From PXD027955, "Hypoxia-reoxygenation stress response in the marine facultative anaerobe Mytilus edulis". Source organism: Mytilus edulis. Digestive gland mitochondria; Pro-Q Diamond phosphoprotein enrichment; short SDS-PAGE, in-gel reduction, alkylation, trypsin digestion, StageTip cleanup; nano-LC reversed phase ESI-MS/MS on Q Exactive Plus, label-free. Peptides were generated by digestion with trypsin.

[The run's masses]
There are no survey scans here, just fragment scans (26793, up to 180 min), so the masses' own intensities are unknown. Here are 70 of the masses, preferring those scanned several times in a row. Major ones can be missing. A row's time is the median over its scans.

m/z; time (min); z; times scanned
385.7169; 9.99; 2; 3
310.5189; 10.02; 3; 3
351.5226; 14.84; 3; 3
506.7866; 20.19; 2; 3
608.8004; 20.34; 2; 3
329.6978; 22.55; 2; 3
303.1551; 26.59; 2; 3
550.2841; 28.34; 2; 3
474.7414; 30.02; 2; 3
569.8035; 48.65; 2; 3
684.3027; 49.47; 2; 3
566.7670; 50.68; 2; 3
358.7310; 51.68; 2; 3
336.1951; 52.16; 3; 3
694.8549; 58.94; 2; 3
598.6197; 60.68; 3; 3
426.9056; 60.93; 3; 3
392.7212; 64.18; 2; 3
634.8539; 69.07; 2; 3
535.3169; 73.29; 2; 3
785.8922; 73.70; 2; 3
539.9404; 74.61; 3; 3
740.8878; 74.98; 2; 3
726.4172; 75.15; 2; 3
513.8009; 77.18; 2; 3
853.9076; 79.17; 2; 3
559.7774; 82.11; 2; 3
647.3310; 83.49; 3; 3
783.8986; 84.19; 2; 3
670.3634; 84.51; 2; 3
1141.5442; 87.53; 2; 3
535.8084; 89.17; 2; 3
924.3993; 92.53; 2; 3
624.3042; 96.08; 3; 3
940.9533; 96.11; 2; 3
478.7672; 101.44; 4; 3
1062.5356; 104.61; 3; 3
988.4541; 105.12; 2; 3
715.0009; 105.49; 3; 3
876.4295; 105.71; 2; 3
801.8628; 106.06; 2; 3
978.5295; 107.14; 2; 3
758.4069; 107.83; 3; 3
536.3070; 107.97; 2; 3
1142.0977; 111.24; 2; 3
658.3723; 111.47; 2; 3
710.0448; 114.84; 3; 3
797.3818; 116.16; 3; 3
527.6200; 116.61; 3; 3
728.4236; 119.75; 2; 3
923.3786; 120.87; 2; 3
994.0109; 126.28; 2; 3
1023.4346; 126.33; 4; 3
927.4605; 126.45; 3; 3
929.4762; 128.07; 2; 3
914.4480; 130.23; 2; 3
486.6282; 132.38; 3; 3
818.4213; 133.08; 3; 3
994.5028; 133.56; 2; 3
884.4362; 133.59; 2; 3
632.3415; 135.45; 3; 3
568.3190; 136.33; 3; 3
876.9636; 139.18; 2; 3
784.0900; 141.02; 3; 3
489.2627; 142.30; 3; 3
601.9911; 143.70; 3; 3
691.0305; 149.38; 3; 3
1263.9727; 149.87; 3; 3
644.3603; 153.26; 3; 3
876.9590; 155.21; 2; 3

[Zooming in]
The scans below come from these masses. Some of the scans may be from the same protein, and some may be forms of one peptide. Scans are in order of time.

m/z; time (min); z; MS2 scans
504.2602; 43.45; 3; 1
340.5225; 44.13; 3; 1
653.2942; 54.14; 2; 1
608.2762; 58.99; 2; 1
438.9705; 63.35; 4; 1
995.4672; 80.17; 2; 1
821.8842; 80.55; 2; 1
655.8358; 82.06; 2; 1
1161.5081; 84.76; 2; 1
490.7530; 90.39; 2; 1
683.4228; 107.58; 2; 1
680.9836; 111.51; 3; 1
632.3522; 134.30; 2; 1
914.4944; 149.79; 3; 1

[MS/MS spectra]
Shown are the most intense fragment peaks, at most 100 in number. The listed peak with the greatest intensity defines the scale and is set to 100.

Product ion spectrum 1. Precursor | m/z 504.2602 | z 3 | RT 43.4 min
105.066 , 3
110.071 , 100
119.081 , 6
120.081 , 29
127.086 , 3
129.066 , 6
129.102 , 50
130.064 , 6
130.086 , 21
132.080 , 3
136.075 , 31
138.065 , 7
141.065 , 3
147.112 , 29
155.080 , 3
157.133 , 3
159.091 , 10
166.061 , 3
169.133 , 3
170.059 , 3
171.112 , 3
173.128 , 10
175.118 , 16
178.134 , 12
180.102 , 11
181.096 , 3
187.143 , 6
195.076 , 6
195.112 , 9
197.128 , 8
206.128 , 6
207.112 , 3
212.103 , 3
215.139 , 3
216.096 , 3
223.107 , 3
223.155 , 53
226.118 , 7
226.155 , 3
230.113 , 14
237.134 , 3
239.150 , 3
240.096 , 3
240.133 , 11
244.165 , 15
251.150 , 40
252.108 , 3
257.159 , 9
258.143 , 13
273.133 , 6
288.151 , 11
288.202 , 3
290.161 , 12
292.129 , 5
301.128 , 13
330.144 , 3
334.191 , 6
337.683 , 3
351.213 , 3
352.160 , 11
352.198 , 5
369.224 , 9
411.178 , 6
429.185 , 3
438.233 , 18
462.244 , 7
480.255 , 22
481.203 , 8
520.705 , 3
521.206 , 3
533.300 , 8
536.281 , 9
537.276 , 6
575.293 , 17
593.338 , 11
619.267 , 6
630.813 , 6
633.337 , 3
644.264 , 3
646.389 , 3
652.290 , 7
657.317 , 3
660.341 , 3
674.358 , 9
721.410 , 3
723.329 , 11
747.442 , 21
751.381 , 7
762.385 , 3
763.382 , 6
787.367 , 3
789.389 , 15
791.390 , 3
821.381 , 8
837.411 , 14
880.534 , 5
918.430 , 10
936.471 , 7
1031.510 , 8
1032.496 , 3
Peptide call: HITQLEDVHYQK (prob. 0.99)
From: PrlC (MEDL_1095, A0A8S3PS05)
Matched peaks: 147.112: y1, 438.233: y3, 575.293: y4, 288.151: y4++, 674.358: y5, 337.683: y5++, 789.389: y6, 918.430: y7, 1031.510: y8, 630.813: y10++, 251.150: b2, 352.198: b3, 480.255: b4, 593.338: b5, 837.411: b7, 936.471: b8, 537.276: b9++, 129.102: y1-H2O, 130.086: y1-NH3, 257.159: y2-H2O, 258.143: y2-NH3, 334.191: b3-H2O, 462.244: b4-H2O, 223.155: a2, 187.143: internal IT-CO, 197.128: internal IT-H2O, 212.103: internal TQ-H2O, 215.139: internal IT, 230.113: internal TQ, 237.134: internal VH, 273.133: internal HY-CO, 292.129: internal YQ, 301.128: internal HY, 352.160: internal DVH, 429.185: internal HYQ, 481.203: internal EDVH, 110.071: Imm-H, 136.075: Imm-Y

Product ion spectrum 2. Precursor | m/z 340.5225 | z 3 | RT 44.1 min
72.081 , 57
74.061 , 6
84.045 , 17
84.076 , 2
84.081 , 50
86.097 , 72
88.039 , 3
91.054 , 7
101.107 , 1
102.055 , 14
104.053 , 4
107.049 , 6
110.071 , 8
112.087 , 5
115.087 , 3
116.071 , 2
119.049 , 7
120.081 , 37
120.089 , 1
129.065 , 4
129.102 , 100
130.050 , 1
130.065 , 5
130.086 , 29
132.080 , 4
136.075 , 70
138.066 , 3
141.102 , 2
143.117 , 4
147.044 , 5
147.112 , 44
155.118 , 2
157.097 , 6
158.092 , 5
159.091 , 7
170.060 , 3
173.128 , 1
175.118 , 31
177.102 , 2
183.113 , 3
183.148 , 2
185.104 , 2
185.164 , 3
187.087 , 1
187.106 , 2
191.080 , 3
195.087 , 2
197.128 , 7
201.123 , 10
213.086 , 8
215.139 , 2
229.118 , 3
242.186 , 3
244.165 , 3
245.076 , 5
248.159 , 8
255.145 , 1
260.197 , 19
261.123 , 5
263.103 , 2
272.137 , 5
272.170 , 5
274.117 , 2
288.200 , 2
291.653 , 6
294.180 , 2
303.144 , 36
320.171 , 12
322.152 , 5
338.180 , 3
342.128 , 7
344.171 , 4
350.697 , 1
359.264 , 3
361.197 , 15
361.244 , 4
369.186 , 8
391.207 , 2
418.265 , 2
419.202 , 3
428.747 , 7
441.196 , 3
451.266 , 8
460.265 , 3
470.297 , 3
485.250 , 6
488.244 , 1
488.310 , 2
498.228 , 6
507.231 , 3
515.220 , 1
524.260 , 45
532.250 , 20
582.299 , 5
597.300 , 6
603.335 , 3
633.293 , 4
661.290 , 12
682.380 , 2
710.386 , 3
Peptide call: YRPDEVLK (prob. 0.99)
From: OAS (MEDL_30439, A0A8S3SF74)
Matched peaks: 147.112: y1, 74.061: y1++, 260.197: y2, 359.264: y3, 488.310: y4, 603.335: y5, 350.697: y6++, 428.747: y7++, 320.171: b2, 532.250: b4, 661.290: b5, 129.102: y1-H2O, 130.086: y1-NH3, 242.186: y2-H2O, 470.297: y4-H2O, 682.380: y6-H2O, 303.144: b2-NH3, 515.220: b4-NH3, 201.123: internal EV-CO, 213.086: internal PD, 229.118: internal EV, 245.076: internal DE, 342.128: internal PDE, 369.186: internal RPD, 441.196: internal PDEV, 498.228: internal RPDE, 72.081: Imm-V, 84.045: Imm-E-H2O, 84.081: Imm-K-NH3, 86.097: Imm-L/I, 88.039: Imm-D, 101.107: Imm-K, 102.055: Imm-E, 112.087: Imm-R-NH3, 136.075: Imm-Y

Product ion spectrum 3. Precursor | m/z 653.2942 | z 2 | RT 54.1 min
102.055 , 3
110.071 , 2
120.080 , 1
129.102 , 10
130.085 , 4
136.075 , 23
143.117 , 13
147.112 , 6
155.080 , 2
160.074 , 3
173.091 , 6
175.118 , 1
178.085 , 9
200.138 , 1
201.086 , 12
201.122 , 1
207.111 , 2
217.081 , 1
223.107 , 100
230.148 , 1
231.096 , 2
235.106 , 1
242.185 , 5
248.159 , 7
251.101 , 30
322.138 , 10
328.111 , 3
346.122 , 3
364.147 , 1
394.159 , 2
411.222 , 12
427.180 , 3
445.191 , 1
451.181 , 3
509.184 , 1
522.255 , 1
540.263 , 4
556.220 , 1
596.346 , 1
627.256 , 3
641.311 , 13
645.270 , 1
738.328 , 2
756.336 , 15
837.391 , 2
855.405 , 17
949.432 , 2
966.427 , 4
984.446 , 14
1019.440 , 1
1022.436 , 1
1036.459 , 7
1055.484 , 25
Peptide call: no confident match

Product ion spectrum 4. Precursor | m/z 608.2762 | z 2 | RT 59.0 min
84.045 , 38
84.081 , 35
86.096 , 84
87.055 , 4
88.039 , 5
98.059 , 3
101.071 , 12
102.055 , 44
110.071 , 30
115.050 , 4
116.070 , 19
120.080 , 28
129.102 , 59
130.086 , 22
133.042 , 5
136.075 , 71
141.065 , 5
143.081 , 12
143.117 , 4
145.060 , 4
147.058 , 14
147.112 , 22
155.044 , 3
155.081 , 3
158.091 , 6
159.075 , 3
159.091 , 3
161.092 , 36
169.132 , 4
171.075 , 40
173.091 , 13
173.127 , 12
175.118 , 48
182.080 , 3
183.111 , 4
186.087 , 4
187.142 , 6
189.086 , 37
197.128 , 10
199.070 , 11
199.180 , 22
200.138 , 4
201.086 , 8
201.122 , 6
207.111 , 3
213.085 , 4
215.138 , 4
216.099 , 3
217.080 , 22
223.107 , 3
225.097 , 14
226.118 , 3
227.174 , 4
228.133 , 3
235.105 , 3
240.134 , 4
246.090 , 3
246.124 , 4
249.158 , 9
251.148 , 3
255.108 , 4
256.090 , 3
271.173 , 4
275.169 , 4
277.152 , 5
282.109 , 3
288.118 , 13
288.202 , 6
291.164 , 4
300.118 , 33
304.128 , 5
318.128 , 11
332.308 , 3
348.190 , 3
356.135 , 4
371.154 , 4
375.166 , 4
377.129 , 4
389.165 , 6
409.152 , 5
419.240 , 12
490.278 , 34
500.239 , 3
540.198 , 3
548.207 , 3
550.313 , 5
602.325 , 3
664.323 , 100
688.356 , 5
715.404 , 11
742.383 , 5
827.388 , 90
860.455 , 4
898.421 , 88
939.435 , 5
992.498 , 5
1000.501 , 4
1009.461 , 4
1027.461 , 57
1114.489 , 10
Peptide call: TSEAYC[Propionamide]AMIR (prob. 0.90)
From: Small ribosomal subunit protein mS39 (MEDL_55204, A0A8S3UPG8)
Matched peaks: 175.118: y1, 288.202: y2, 419.240: y3, 490.278: y4, 664.323: y5, 827.388: y6, 898.421: y7, 1027.461: y8, 1114.489: y9, 189.086: b2, 318.128: b3, 389.165: b4, 158.091: y1-NH3, 271.173: y2-NH3, 1009.461: y8-H2O, 171.075: b2-H2O, 300.118: b3-H2O, 371.154: b4-H2O, 161.092: a2, 173.091: internal EA-CO, 199.070: internal SE-H2O, 201.086: internal EA, 207.111: internal AY-CO, 217.080: internal SE, 235.105: internal AY, 246.090: internal C[Propionamide]A, 288.118: internal SEA, 377.129: internal C[Propionamide]AM, 409.152: internal AYC[Propionamide], 84.045: Imm-E-H2O, 86.096: Imm-L/I, 102.055: Imm-E, 136.075: Imm-Y

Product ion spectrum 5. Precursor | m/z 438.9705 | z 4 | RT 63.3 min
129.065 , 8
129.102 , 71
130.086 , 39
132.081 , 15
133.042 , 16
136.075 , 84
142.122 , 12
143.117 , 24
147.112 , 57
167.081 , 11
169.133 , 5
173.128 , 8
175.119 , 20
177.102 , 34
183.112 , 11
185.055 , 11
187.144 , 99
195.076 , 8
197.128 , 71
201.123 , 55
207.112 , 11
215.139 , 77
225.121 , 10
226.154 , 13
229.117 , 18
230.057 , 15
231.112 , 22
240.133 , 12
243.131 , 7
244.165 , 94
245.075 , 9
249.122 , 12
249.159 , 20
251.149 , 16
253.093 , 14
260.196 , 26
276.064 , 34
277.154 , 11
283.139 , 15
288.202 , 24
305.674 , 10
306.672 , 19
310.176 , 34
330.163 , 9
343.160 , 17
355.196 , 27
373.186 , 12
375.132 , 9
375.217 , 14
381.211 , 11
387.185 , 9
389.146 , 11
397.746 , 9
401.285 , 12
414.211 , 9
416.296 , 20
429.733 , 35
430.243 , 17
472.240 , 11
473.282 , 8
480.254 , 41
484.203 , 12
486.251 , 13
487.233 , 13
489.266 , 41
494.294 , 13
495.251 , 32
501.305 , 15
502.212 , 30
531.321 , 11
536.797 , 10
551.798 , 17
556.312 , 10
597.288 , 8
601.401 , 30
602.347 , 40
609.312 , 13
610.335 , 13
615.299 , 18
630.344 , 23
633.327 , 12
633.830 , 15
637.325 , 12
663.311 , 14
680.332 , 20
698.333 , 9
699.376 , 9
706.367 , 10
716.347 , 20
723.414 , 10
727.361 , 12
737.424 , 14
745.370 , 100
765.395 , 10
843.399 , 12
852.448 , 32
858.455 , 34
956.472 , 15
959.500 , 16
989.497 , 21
Peptide call: VC[Carbamidomethyl]DIYLHDKDLAYK (prob. 0.99)
From: Small ribosomal subunit protein mS39 (MEDL_55204, A0A8S3UPG8)
Matched peaks: 147.112: y1, 310.176: y2, 381.211: y3, 494.294: y4, 609.312: y5, 737.424: y6, 852.448: y7, 989.497: y8, 495.251: y8++, 551.798: y9++, 633.327: y10++, 375.132: b3, 129.102: y1-H2O, 130.086: y1-NH3, 486.251: y8-H2O++, 133.042: Imm-C(cam), 136.075: Imm-Y, 633.830: y10++ M+1

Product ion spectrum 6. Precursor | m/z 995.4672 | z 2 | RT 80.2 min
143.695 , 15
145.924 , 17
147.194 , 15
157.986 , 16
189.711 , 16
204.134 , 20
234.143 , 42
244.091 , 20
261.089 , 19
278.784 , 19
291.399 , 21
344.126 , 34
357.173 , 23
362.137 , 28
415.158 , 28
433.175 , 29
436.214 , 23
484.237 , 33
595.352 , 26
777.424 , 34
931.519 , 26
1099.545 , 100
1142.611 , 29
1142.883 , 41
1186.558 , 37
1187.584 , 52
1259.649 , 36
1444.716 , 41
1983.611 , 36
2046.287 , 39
Peptide call: METALEQSPYGQAVSYSK as its M+1 isotope (prob. 0.90)
From: Uncharacterized protein (MEDL_16625, A0A8S3QZ54)
Matched peaks: 234.143: y2, 484.237: y4, 1099.545: y10, 1186.558: y11, 261.089: b2, 362.137: b3, 433.175: b4, 344.126: b3-H2O, 415.158: b4-H2O

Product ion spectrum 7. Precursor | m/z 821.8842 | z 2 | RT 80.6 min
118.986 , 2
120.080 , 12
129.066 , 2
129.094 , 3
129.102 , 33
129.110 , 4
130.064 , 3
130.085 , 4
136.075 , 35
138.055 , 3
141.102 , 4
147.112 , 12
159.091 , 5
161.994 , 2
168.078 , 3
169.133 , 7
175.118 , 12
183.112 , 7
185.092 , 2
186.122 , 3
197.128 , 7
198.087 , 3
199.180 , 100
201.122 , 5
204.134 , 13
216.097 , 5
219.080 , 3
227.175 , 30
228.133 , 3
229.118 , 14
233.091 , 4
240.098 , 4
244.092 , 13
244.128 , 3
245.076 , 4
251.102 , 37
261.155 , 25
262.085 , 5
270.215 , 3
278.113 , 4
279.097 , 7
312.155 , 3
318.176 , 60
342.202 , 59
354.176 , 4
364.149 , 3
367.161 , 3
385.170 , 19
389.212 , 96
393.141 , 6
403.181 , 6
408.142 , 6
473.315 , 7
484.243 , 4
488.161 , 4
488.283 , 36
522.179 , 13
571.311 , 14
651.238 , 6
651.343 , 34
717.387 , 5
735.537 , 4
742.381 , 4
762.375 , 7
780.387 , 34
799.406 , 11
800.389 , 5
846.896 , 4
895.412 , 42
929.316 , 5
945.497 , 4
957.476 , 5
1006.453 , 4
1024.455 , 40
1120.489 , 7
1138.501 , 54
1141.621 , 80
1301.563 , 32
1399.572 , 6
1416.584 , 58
Peptide call: LLDYNEDEYVAGGGK (prob. 0.99)
From: Receptor protein-tyrosine kinase (MEDL_55070, A0A8S3UNZ7)
Matched peaks: 147.112: y1, 204.134: y2, 261.155: y3, 318.176: y4, 389.212: y5, 488.283: y6, 651.343: y7, 780.387: y8, 895.412: y9, 1024.455: y10, 1138.501: y11, 1301.563: y12, 1416.584: y13, 227.175: b2, 342.202: b3, 129.102: y1-H2O, 130.085: y1-NH3, 186.122: y2-H2O, 244.128: y3-NH3, 762.375: y8-H2O, 1006.453: y10-H2O, 1120.489: y11-H2O, 1399.572: y13-NH3, 199.180: a2, 129.066: internal AG, 201.122: internal LD-CO, 216.097: internal NE-CO, 228.133: internal VAG, 229.118: internal LD, 244.092: internal NE, 245.076: internal ED, 251.102: internal DY-CO, 278.113: internal YN, 279.097: internal DY, 393.141: internal DYN, 408.142: internal DEY, 488.161: internal NEDE, 522.179: internal DYNE, 136.075: Imm-Y

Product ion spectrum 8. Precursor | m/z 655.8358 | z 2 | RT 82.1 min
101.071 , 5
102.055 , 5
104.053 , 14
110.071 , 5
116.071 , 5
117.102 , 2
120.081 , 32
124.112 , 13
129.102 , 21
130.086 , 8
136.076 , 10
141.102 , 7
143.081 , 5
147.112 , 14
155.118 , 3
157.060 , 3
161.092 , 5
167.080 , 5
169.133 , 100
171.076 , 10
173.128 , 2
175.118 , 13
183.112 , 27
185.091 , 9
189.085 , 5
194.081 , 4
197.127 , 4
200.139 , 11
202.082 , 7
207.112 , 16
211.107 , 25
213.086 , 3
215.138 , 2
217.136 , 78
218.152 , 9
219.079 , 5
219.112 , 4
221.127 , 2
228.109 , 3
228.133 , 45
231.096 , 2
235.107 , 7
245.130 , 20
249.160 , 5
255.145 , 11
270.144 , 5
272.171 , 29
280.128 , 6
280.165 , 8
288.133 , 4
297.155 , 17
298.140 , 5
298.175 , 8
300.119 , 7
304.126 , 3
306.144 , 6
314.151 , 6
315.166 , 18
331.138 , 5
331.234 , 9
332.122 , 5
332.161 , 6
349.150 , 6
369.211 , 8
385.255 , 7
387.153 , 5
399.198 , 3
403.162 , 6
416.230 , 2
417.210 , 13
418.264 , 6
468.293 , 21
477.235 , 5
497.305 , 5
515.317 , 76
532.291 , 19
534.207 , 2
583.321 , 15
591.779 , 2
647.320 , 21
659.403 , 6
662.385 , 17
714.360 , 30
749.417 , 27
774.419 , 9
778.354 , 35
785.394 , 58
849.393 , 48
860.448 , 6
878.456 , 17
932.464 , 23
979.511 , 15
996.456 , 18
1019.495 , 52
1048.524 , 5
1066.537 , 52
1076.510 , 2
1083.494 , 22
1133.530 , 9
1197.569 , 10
Peptide call: LMSTESFPSLAK (prob. 0.99)
From: Small ribosomal subunit protein mS39 (MEDL_55204, A0A8S3UPG8)
Matched peaks: 147.112: y1, 218.152: y2, 331.234: y3, 418.264: y4, 515.317: y5, 662.385: y6, 749.417: y7, 878.456: y8, 979.511: y9, 1066.537: y10, 1197.569: y11, 245.130: b2, 332.161: b3, 129.102: y1-H2O, 130.086: y1-NH3, 200.139: y2-H2O, 497.305: y5-H2O, 860.448: y8-H2O, 1048.524: y10-H2O, 314.151: b3-H2O, 217.136: a2, 647.320: prec-NH3++, 280.165: internal PSL-H2O, 298.175: internal PSL, 369.211: internal PSLA, 102.055: Imm-E, 104.053: Imm-M, 120.081: Imm-F
Likely co-fragmented peptide: LNSFAMDM[Oxidation]IPR (2+, m/z 655.81): 175.118: y1, 228.133: b2, 272.171: y2, 315.166: b3, 385.255: y3, 532.291: y4, 778.354: y6, 849.393: y7, 996.456: y8, 1083.494: y9

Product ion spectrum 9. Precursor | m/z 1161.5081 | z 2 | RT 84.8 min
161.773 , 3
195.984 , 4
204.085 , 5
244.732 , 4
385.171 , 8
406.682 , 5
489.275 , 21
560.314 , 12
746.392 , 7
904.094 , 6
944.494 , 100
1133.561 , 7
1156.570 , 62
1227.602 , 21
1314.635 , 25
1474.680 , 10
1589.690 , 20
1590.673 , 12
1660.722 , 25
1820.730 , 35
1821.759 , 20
Peptide call: TATEVC[Carbamidomethyl]ADC[Carbamidomethyl]SAPDPTWASINR (prob. 0.99)
From: ARF GTPase-activating protein GIT1,ARF GTPase-activating protein GIT2 (MEDL_49885, A0A8S3TU56)
Matched peaks: 489.275: y4, 560.314: y5, 746.392: y6, 944.494: y8, 1156.570: y10, 1227.602: y11, 1314.635: y12, 1474.680: y13, 1589.690: y14, 1660.722: y15, 385.171: b4-H2O

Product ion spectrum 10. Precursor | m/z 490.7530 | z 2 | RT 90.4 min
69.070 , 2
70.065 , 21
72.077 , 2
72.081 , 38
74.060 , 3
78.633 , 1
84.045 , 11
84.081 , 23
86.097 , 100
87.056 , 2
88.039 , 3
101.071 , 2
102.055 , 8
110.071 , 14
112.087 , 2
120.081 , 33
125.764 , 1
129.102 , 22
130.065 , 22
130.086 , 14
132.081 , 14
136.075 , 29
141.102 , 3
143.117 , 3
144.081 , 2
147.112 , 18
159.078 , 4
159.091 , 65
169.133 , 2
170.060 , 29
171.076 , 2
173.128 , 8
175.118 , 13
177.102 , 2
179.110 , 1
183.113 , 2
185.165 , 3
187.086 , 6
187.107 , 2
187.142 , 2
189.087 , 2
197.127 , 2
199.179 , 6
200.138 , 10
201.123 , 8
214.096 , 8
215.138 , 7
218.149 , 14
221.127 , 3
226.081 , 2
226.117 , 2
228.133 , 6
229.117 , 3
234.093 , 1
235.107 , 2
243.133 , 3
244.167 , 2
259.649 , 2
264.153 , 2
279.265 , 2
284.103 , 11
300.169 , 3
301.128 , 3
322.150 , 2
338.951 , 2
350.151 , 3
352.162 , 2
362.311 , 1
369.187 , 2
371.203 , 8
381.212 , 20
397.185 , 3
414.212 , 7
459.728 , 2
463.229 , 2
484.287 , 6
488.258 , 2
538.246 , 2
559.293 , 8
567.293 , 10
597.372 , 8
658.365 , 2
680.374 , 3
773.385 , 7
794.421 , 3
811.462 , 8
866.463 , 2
Peptide call: WNIWYAK (prob. 0.99)
From: PrlC (MEDL_1095, A0A8S3PS05)
Matched peaks: 147.112: y1, 218.149: y2, 381.212: y3, 567.293: y4, 680.374: y5, 794.421: y6, 301.128: b2, 414.212: b3, 129.102: y1-H2O, 130.086: y1-NH3, 200.138: y2-H2O, 201.123: y2-NH3, 284.103: b2-NH3, 397.185: b3-NH3, 228.133: internal NI, 235.107: internal YA, 300.169: internal IW, 350.151: internal WY, 463.229: internal IWY, 84.081: Imm-K-NH3, 86.097: Imm-L/I, 87.056: Imm-N, 136.075: Imm-Y, 159.091: Imm-W

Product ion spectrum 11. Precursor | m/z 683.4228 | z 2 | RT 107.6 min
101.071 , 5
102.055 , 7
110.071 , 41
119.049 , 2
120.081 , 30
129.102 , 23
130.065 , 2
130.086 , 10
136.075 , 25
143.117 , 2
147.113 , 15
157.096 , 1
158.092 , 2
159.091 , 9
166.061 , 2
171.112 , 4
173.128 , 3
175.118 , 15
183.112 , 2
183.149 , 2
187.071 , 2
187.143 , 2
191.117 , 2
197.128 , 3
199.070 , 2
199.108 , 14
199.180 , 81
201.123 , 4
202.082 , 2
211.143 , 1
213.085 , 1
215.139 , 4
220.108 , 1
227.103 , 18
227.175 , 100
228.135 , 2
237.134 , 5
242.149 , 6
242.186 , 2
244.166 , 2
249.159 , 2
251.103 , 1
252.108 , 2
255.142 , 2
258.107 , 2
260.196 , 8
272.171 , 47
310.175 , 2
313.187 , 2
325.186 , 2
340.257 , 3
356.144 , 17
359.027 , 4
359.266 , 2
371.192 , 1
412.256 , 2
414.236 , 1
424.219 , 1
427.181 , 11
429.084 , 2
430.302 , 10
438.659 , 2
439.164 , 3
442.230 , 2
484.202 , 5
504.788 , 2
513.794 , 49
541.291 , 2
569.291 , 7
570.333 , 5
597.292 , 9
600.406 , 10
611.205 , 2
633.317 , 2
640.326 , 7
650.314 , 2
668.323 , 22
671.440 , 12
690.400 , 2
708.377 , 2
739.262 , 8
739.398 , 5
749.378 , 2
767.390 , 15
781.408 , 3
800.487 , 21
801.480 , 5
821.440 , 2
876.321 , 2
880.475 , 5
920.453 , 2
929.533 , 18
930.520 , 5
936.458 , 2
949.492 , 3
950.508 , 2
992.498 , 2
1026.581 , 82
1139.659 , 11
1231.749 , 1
Peptide call: IIIPEEAGLAVLK (prob. 0.95)
From: Uncharacterized protein (MEDL_16625, A0A8S3QZ54)
Matched peaks: 147.113: y1, 260.196: y2, 359.266: y3, 430.302: y4, 600.406: y6, 671.440: y7, 800.487: y8, 929.533: y9, 1026.581: y10, 513.794: y10++, 1139.659: y11, 570.333: y11++, 227.175: b2, 340.257: b3, 129.102: y1-H2O, 130.086: y1-NH3, 242.186: y2-H2O, 504.788: y10-H2O++, 199.180: a2, 143.117: internal GL-CO, 171.112: internal GL, 183.149: internal IP-CO, 199.108: internal PE-CO, 211.143: internal IP, 227.103: internal PE, 242.149: internal AGL, 258.107: internal EAG, 313.187: internal AGLA, 356.144: internal PEE, 371.192: internal EAGL, 427.181: internal PEEA, 484.202: internal PEEAG, 102.055: Imm-E

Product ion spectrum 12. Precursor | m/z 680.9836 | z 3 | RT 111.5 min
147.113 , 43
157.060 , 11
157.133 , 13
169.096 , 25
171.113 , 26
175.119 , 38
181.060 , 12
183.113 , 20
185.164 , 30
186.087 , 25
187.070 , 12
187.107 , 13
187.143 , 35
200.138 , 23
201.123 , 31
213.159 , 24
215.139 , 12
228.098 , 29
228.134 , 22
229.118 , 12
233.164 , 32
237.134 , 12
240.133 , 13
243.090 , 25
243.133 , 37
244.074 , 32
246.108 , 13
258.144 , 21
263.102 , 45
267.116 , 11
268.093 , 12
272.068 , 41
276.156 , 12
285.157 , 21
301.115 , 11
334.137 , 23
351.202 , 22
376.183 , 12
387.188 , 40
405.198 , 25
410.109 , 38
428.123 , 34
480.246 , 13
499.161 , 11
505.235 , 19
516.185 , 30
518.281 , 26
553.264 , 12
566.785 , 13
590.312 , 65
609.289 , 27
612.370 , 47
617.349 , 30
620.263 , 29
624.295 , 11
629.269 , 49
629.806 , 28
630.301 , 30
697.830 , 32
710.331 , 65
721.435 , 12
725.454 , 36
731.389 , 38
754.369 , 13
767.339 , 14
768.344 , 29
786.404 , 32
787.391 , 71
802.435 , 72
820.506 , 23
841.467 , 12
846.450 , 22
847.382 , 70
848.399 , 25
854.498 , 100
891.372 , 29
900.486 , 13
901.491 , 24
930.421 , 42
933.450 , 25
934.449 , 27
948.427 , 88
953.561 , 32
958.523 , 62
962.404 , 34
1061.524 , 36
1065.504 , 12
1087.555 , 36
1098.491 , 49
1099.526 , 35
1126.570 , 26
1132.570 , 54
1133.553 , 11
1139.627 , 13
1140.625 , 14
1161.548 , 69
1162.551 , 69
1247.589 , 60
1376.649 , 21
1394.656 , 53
Peptide call: QC[Carbamidomethyl]SSAIFDALTHTEEGFK (prob. 0.99)
From: PrlC (MEDL_1095, A0A8S3PS05)
Matched peaks: 147.113: y1, 351.202: y3, 480.246: y4, 609.289: y5, 710.331: y6, 847.382: y7, 948.427: y8, 1061.524: y9, 1132.570: y10, 566.785: y10++, 1247.589: y11, 624.295: y11++, 1394.656: y12, 697.830: y12++, 754.369: y13++, 930.421: y8-H2O, 1376.649: y12-H2O, 272.068: b2-NH3, 516.185: b5-H2O, 629.269: b6-H2O, 891.372: b8-H2O, 962.404: b9-H2O, 228.098: internal SSA-H2O, 246.108: internal SSA, 334.137: internal FDA, 376.183: internal IFD

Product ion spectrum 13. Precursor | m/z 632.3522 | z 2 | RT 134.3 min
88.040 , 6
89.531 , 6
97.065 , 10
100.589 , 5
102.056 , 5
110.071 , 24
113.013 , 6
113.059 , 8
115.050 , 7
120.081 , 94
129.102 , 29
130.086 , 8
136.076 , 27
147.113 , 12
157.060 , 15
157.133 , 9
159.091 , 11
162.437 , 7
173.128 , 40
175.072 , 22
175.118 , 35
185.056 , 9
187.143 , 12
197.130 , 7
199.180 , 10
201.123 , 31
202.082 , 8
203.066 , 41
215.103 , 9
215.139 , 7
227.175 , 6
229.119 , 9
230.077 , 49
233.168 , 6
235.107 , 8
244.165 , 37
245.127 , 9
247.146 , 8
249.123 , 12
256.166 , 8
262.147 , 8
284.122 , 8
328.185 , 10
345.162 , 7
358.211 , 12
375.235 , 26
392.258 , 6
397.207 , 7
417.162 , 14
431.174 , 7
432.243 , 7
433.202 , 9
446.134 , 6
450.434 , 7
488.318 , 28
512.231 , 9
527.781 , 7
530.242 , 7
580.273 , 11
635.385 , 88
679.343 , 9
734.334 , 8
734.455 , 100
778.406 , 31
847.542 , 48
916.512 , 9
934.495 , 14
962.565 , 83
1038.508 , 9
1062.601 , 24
Peptide call: SDVDLVFLLSR (prob. 0.99)
From: OAS (MEDL_30439, A0A8S3SF74)
Matched peaks: 175.118: y1, 262.147: y2, 375.235: y3, 488.318: y4, 635.385: y5, 734.455: y6, 847.542: y7, 962.565: y8, 203.066: b2, 417.162: b4, 530.242: b5, 245.127: y2-NH3, 358.211: y3-NH3, 185.056: b2-H2O, 284.122: b3-H2O, 512.231: b5-H2O, 175.072: a2, 173.128: internal LS-CO, 199.180: internal LL-CO, 201.123: internal LS, 215.103: internal DV, 227.175: internal LL, 229.119: internal DL, 247.146: internal VF, 328.185: internal VDL, 88.040: Imm-D, 120.081: Imm-F

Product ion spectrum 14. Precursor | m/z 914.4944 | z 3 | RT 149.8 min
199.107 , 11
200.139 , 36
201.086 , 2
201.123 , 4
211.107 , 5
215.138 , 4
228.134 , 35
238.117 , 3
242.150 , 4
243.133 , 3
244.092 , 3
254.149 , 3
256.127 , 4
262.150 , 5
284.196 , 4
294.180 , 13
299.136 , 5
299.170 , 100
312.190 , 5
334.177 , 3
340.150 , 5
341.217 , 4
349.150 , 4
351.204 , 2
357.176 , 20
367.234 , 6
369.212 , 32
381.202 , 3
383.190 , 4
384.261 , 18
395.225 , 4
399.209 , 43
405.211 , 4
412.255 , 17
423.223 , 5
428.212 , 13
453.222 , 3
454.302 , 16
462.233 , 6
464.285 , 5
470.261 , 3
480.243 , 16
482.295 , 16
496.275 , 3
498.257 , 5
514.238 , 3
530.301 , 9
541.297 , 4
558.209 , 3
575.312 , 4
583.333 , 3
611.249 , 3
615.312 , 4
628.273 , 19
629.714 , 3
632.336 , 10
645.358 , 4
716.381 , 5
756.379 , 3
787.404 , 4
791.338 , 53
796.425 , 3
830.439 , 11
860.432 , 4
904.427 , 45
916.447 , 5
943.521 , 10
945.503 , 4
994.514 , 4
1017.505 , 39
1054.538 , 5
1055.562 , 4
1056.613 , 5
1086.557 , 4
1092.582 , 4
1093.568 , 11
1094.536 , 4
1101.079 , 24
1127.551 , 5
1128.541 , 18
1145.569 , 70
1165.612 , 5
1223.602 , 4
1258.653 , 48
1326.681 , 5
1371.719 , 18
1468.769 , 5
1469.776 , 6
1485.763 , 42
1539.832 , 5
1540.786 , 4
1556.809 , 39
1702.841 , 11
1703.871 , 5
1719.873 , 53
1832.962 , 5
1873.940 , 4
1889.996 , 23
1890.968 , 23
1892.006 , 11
Peptide call: AINIEPTLGIYANLIQLIYNDHSR (prob. 0.99)
From: Small ribosomal subunit protein mS39 (MEDL_55204, A0A8S3UPG8)
Matched peaks: 262.150: y2, 399.209: y3, 514.238: y4, 628.273: y5, 791.338: y6, 904.427: y7, 1017.505: y8, 1145.569: y9, 1258.653: y10, 1371.719: y11, 1485.763: y12, 1556.809: y13, 1719.873: y14, 860.432: y14++, 1832.962: y15, 1889.996: y16, 945.503: y16++, 1101.079: y19++, 1165.612: y20++, 299.170: b3, 412.255: b4, 541.297: b5, 381.202: y3-H2O, 611.249: y5-NH3, 1127.551: y9-H2O, 1128.541: y9-NH3, 1468.769: y12-NH3, 1702.841: y14-NH3, 1092.582: y19-NH3++, 395.225: b4-NH3, 384.261: a4, 199.107: internal PT, 200.139: internal IN-CO, 215.138: internal TL, 228.134: internal IN, 242.150: internal IQ, 243.133: internal IE, 284.196: internal LGI, 294.180: internal PTL-H2O, 312.190: internal PTL, 334.177: internal GIY, 341.217: internal INI, 349.150: internal YAN, 357.176: internal NIE, 369.212: internal PTLG, 405.211: internal GIYA, 462.233: internal IYAN, 470.261: internal INIE, 482.295: internal PTLGI, 645.358: internal PTLGIY, 1469.776: y12-NH3 M+1

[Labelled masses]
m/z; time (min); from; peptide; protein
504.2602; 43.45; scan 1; HITQLEDVHYQK; PrlC (A0A8S3PS05)
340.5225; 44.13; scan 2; YRPDEVLK; OAS (A0A8S3SF74)
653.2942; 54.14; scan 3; unassigned; -
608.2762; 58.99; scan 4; TSEAYC[Propionamide]AMIR; Small ribosomal subunit protein mS39 (A0A8S3UPG8)
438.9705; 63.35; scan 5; VC[Carbamidomethyl]DIYLHDKDLAYK; Small ribosomal subunit protein mS39 (A0A8S3UPG8)
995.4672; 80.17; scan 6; METALEQSPYGQAVSYSK as its M+1 isotope; Uncharacterized protein (A0A8S3QZ54)
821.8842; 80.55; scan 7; LLDYNEDEYVAGGGK; Receptor protein-tyrosine kinase (A0A8S3UNZ7)
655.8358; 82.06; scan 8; LMSTESFPSLAK; Small ribosomal subunit protein mS39 (A0A8S3UPG8)
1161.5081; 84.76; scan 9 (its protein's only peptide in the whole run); TATEVC[Carbamidomethyl]ADC[Carbamidomethyl]SAPDPTWASINR; ARF GTPase-activating protein GIT1,ARF GTPase-activating protein GIT2 (A0A8S3TU56) (rests on one peptide)
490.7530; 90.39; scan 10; WNIWYAK; PrlC (A0A8S3PS05)
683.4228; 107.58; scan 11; IIIPEEAGLAVLK; Uncharacterized protein (A0A8S3QZ54)
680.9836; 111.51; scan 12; QC[Carbamidomethyl]SSAIFDALTHTEEGFK; PrlC (A0A8S3PS05)
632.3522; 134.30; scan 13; SDVDLVFLLSR; OAS (A0A8S3SF74)
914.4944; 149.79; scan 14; AINIEPTLGIYANLIQLIYNDHSR; Small ribosomal subunit protein mS39 (A0A8S3UPG8)

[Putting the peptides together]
- Scans 1, 10 and 12: 3 peptides of PrlC (MEDL_1095, A0A8S3PS05). These scans cover residues 100-111, 136-153 and 290-296 of its 415 residues.
- Scans 2 and 13: 2 peptides of OAS (MEDL_30439, A0A8S3SF74). These scans cover residues 202-209 and 223-233 of its 431 residues.
- Scans 4, 5, 8 and 14: 4 peptides of Small ribosomal subunit protein mS39 (MEDL_55204, A0A8S3UPG8). These scans cover residues 201-210, 310-333, 369-382 and 589-600 of its 619 residues.
- Scans 6 and 11: 2 peptides of Uncharacterized protein (MEDL_16625, A0A8S3QZ54). These scans cover residues 559-576 and 642-654 of its 766 residues.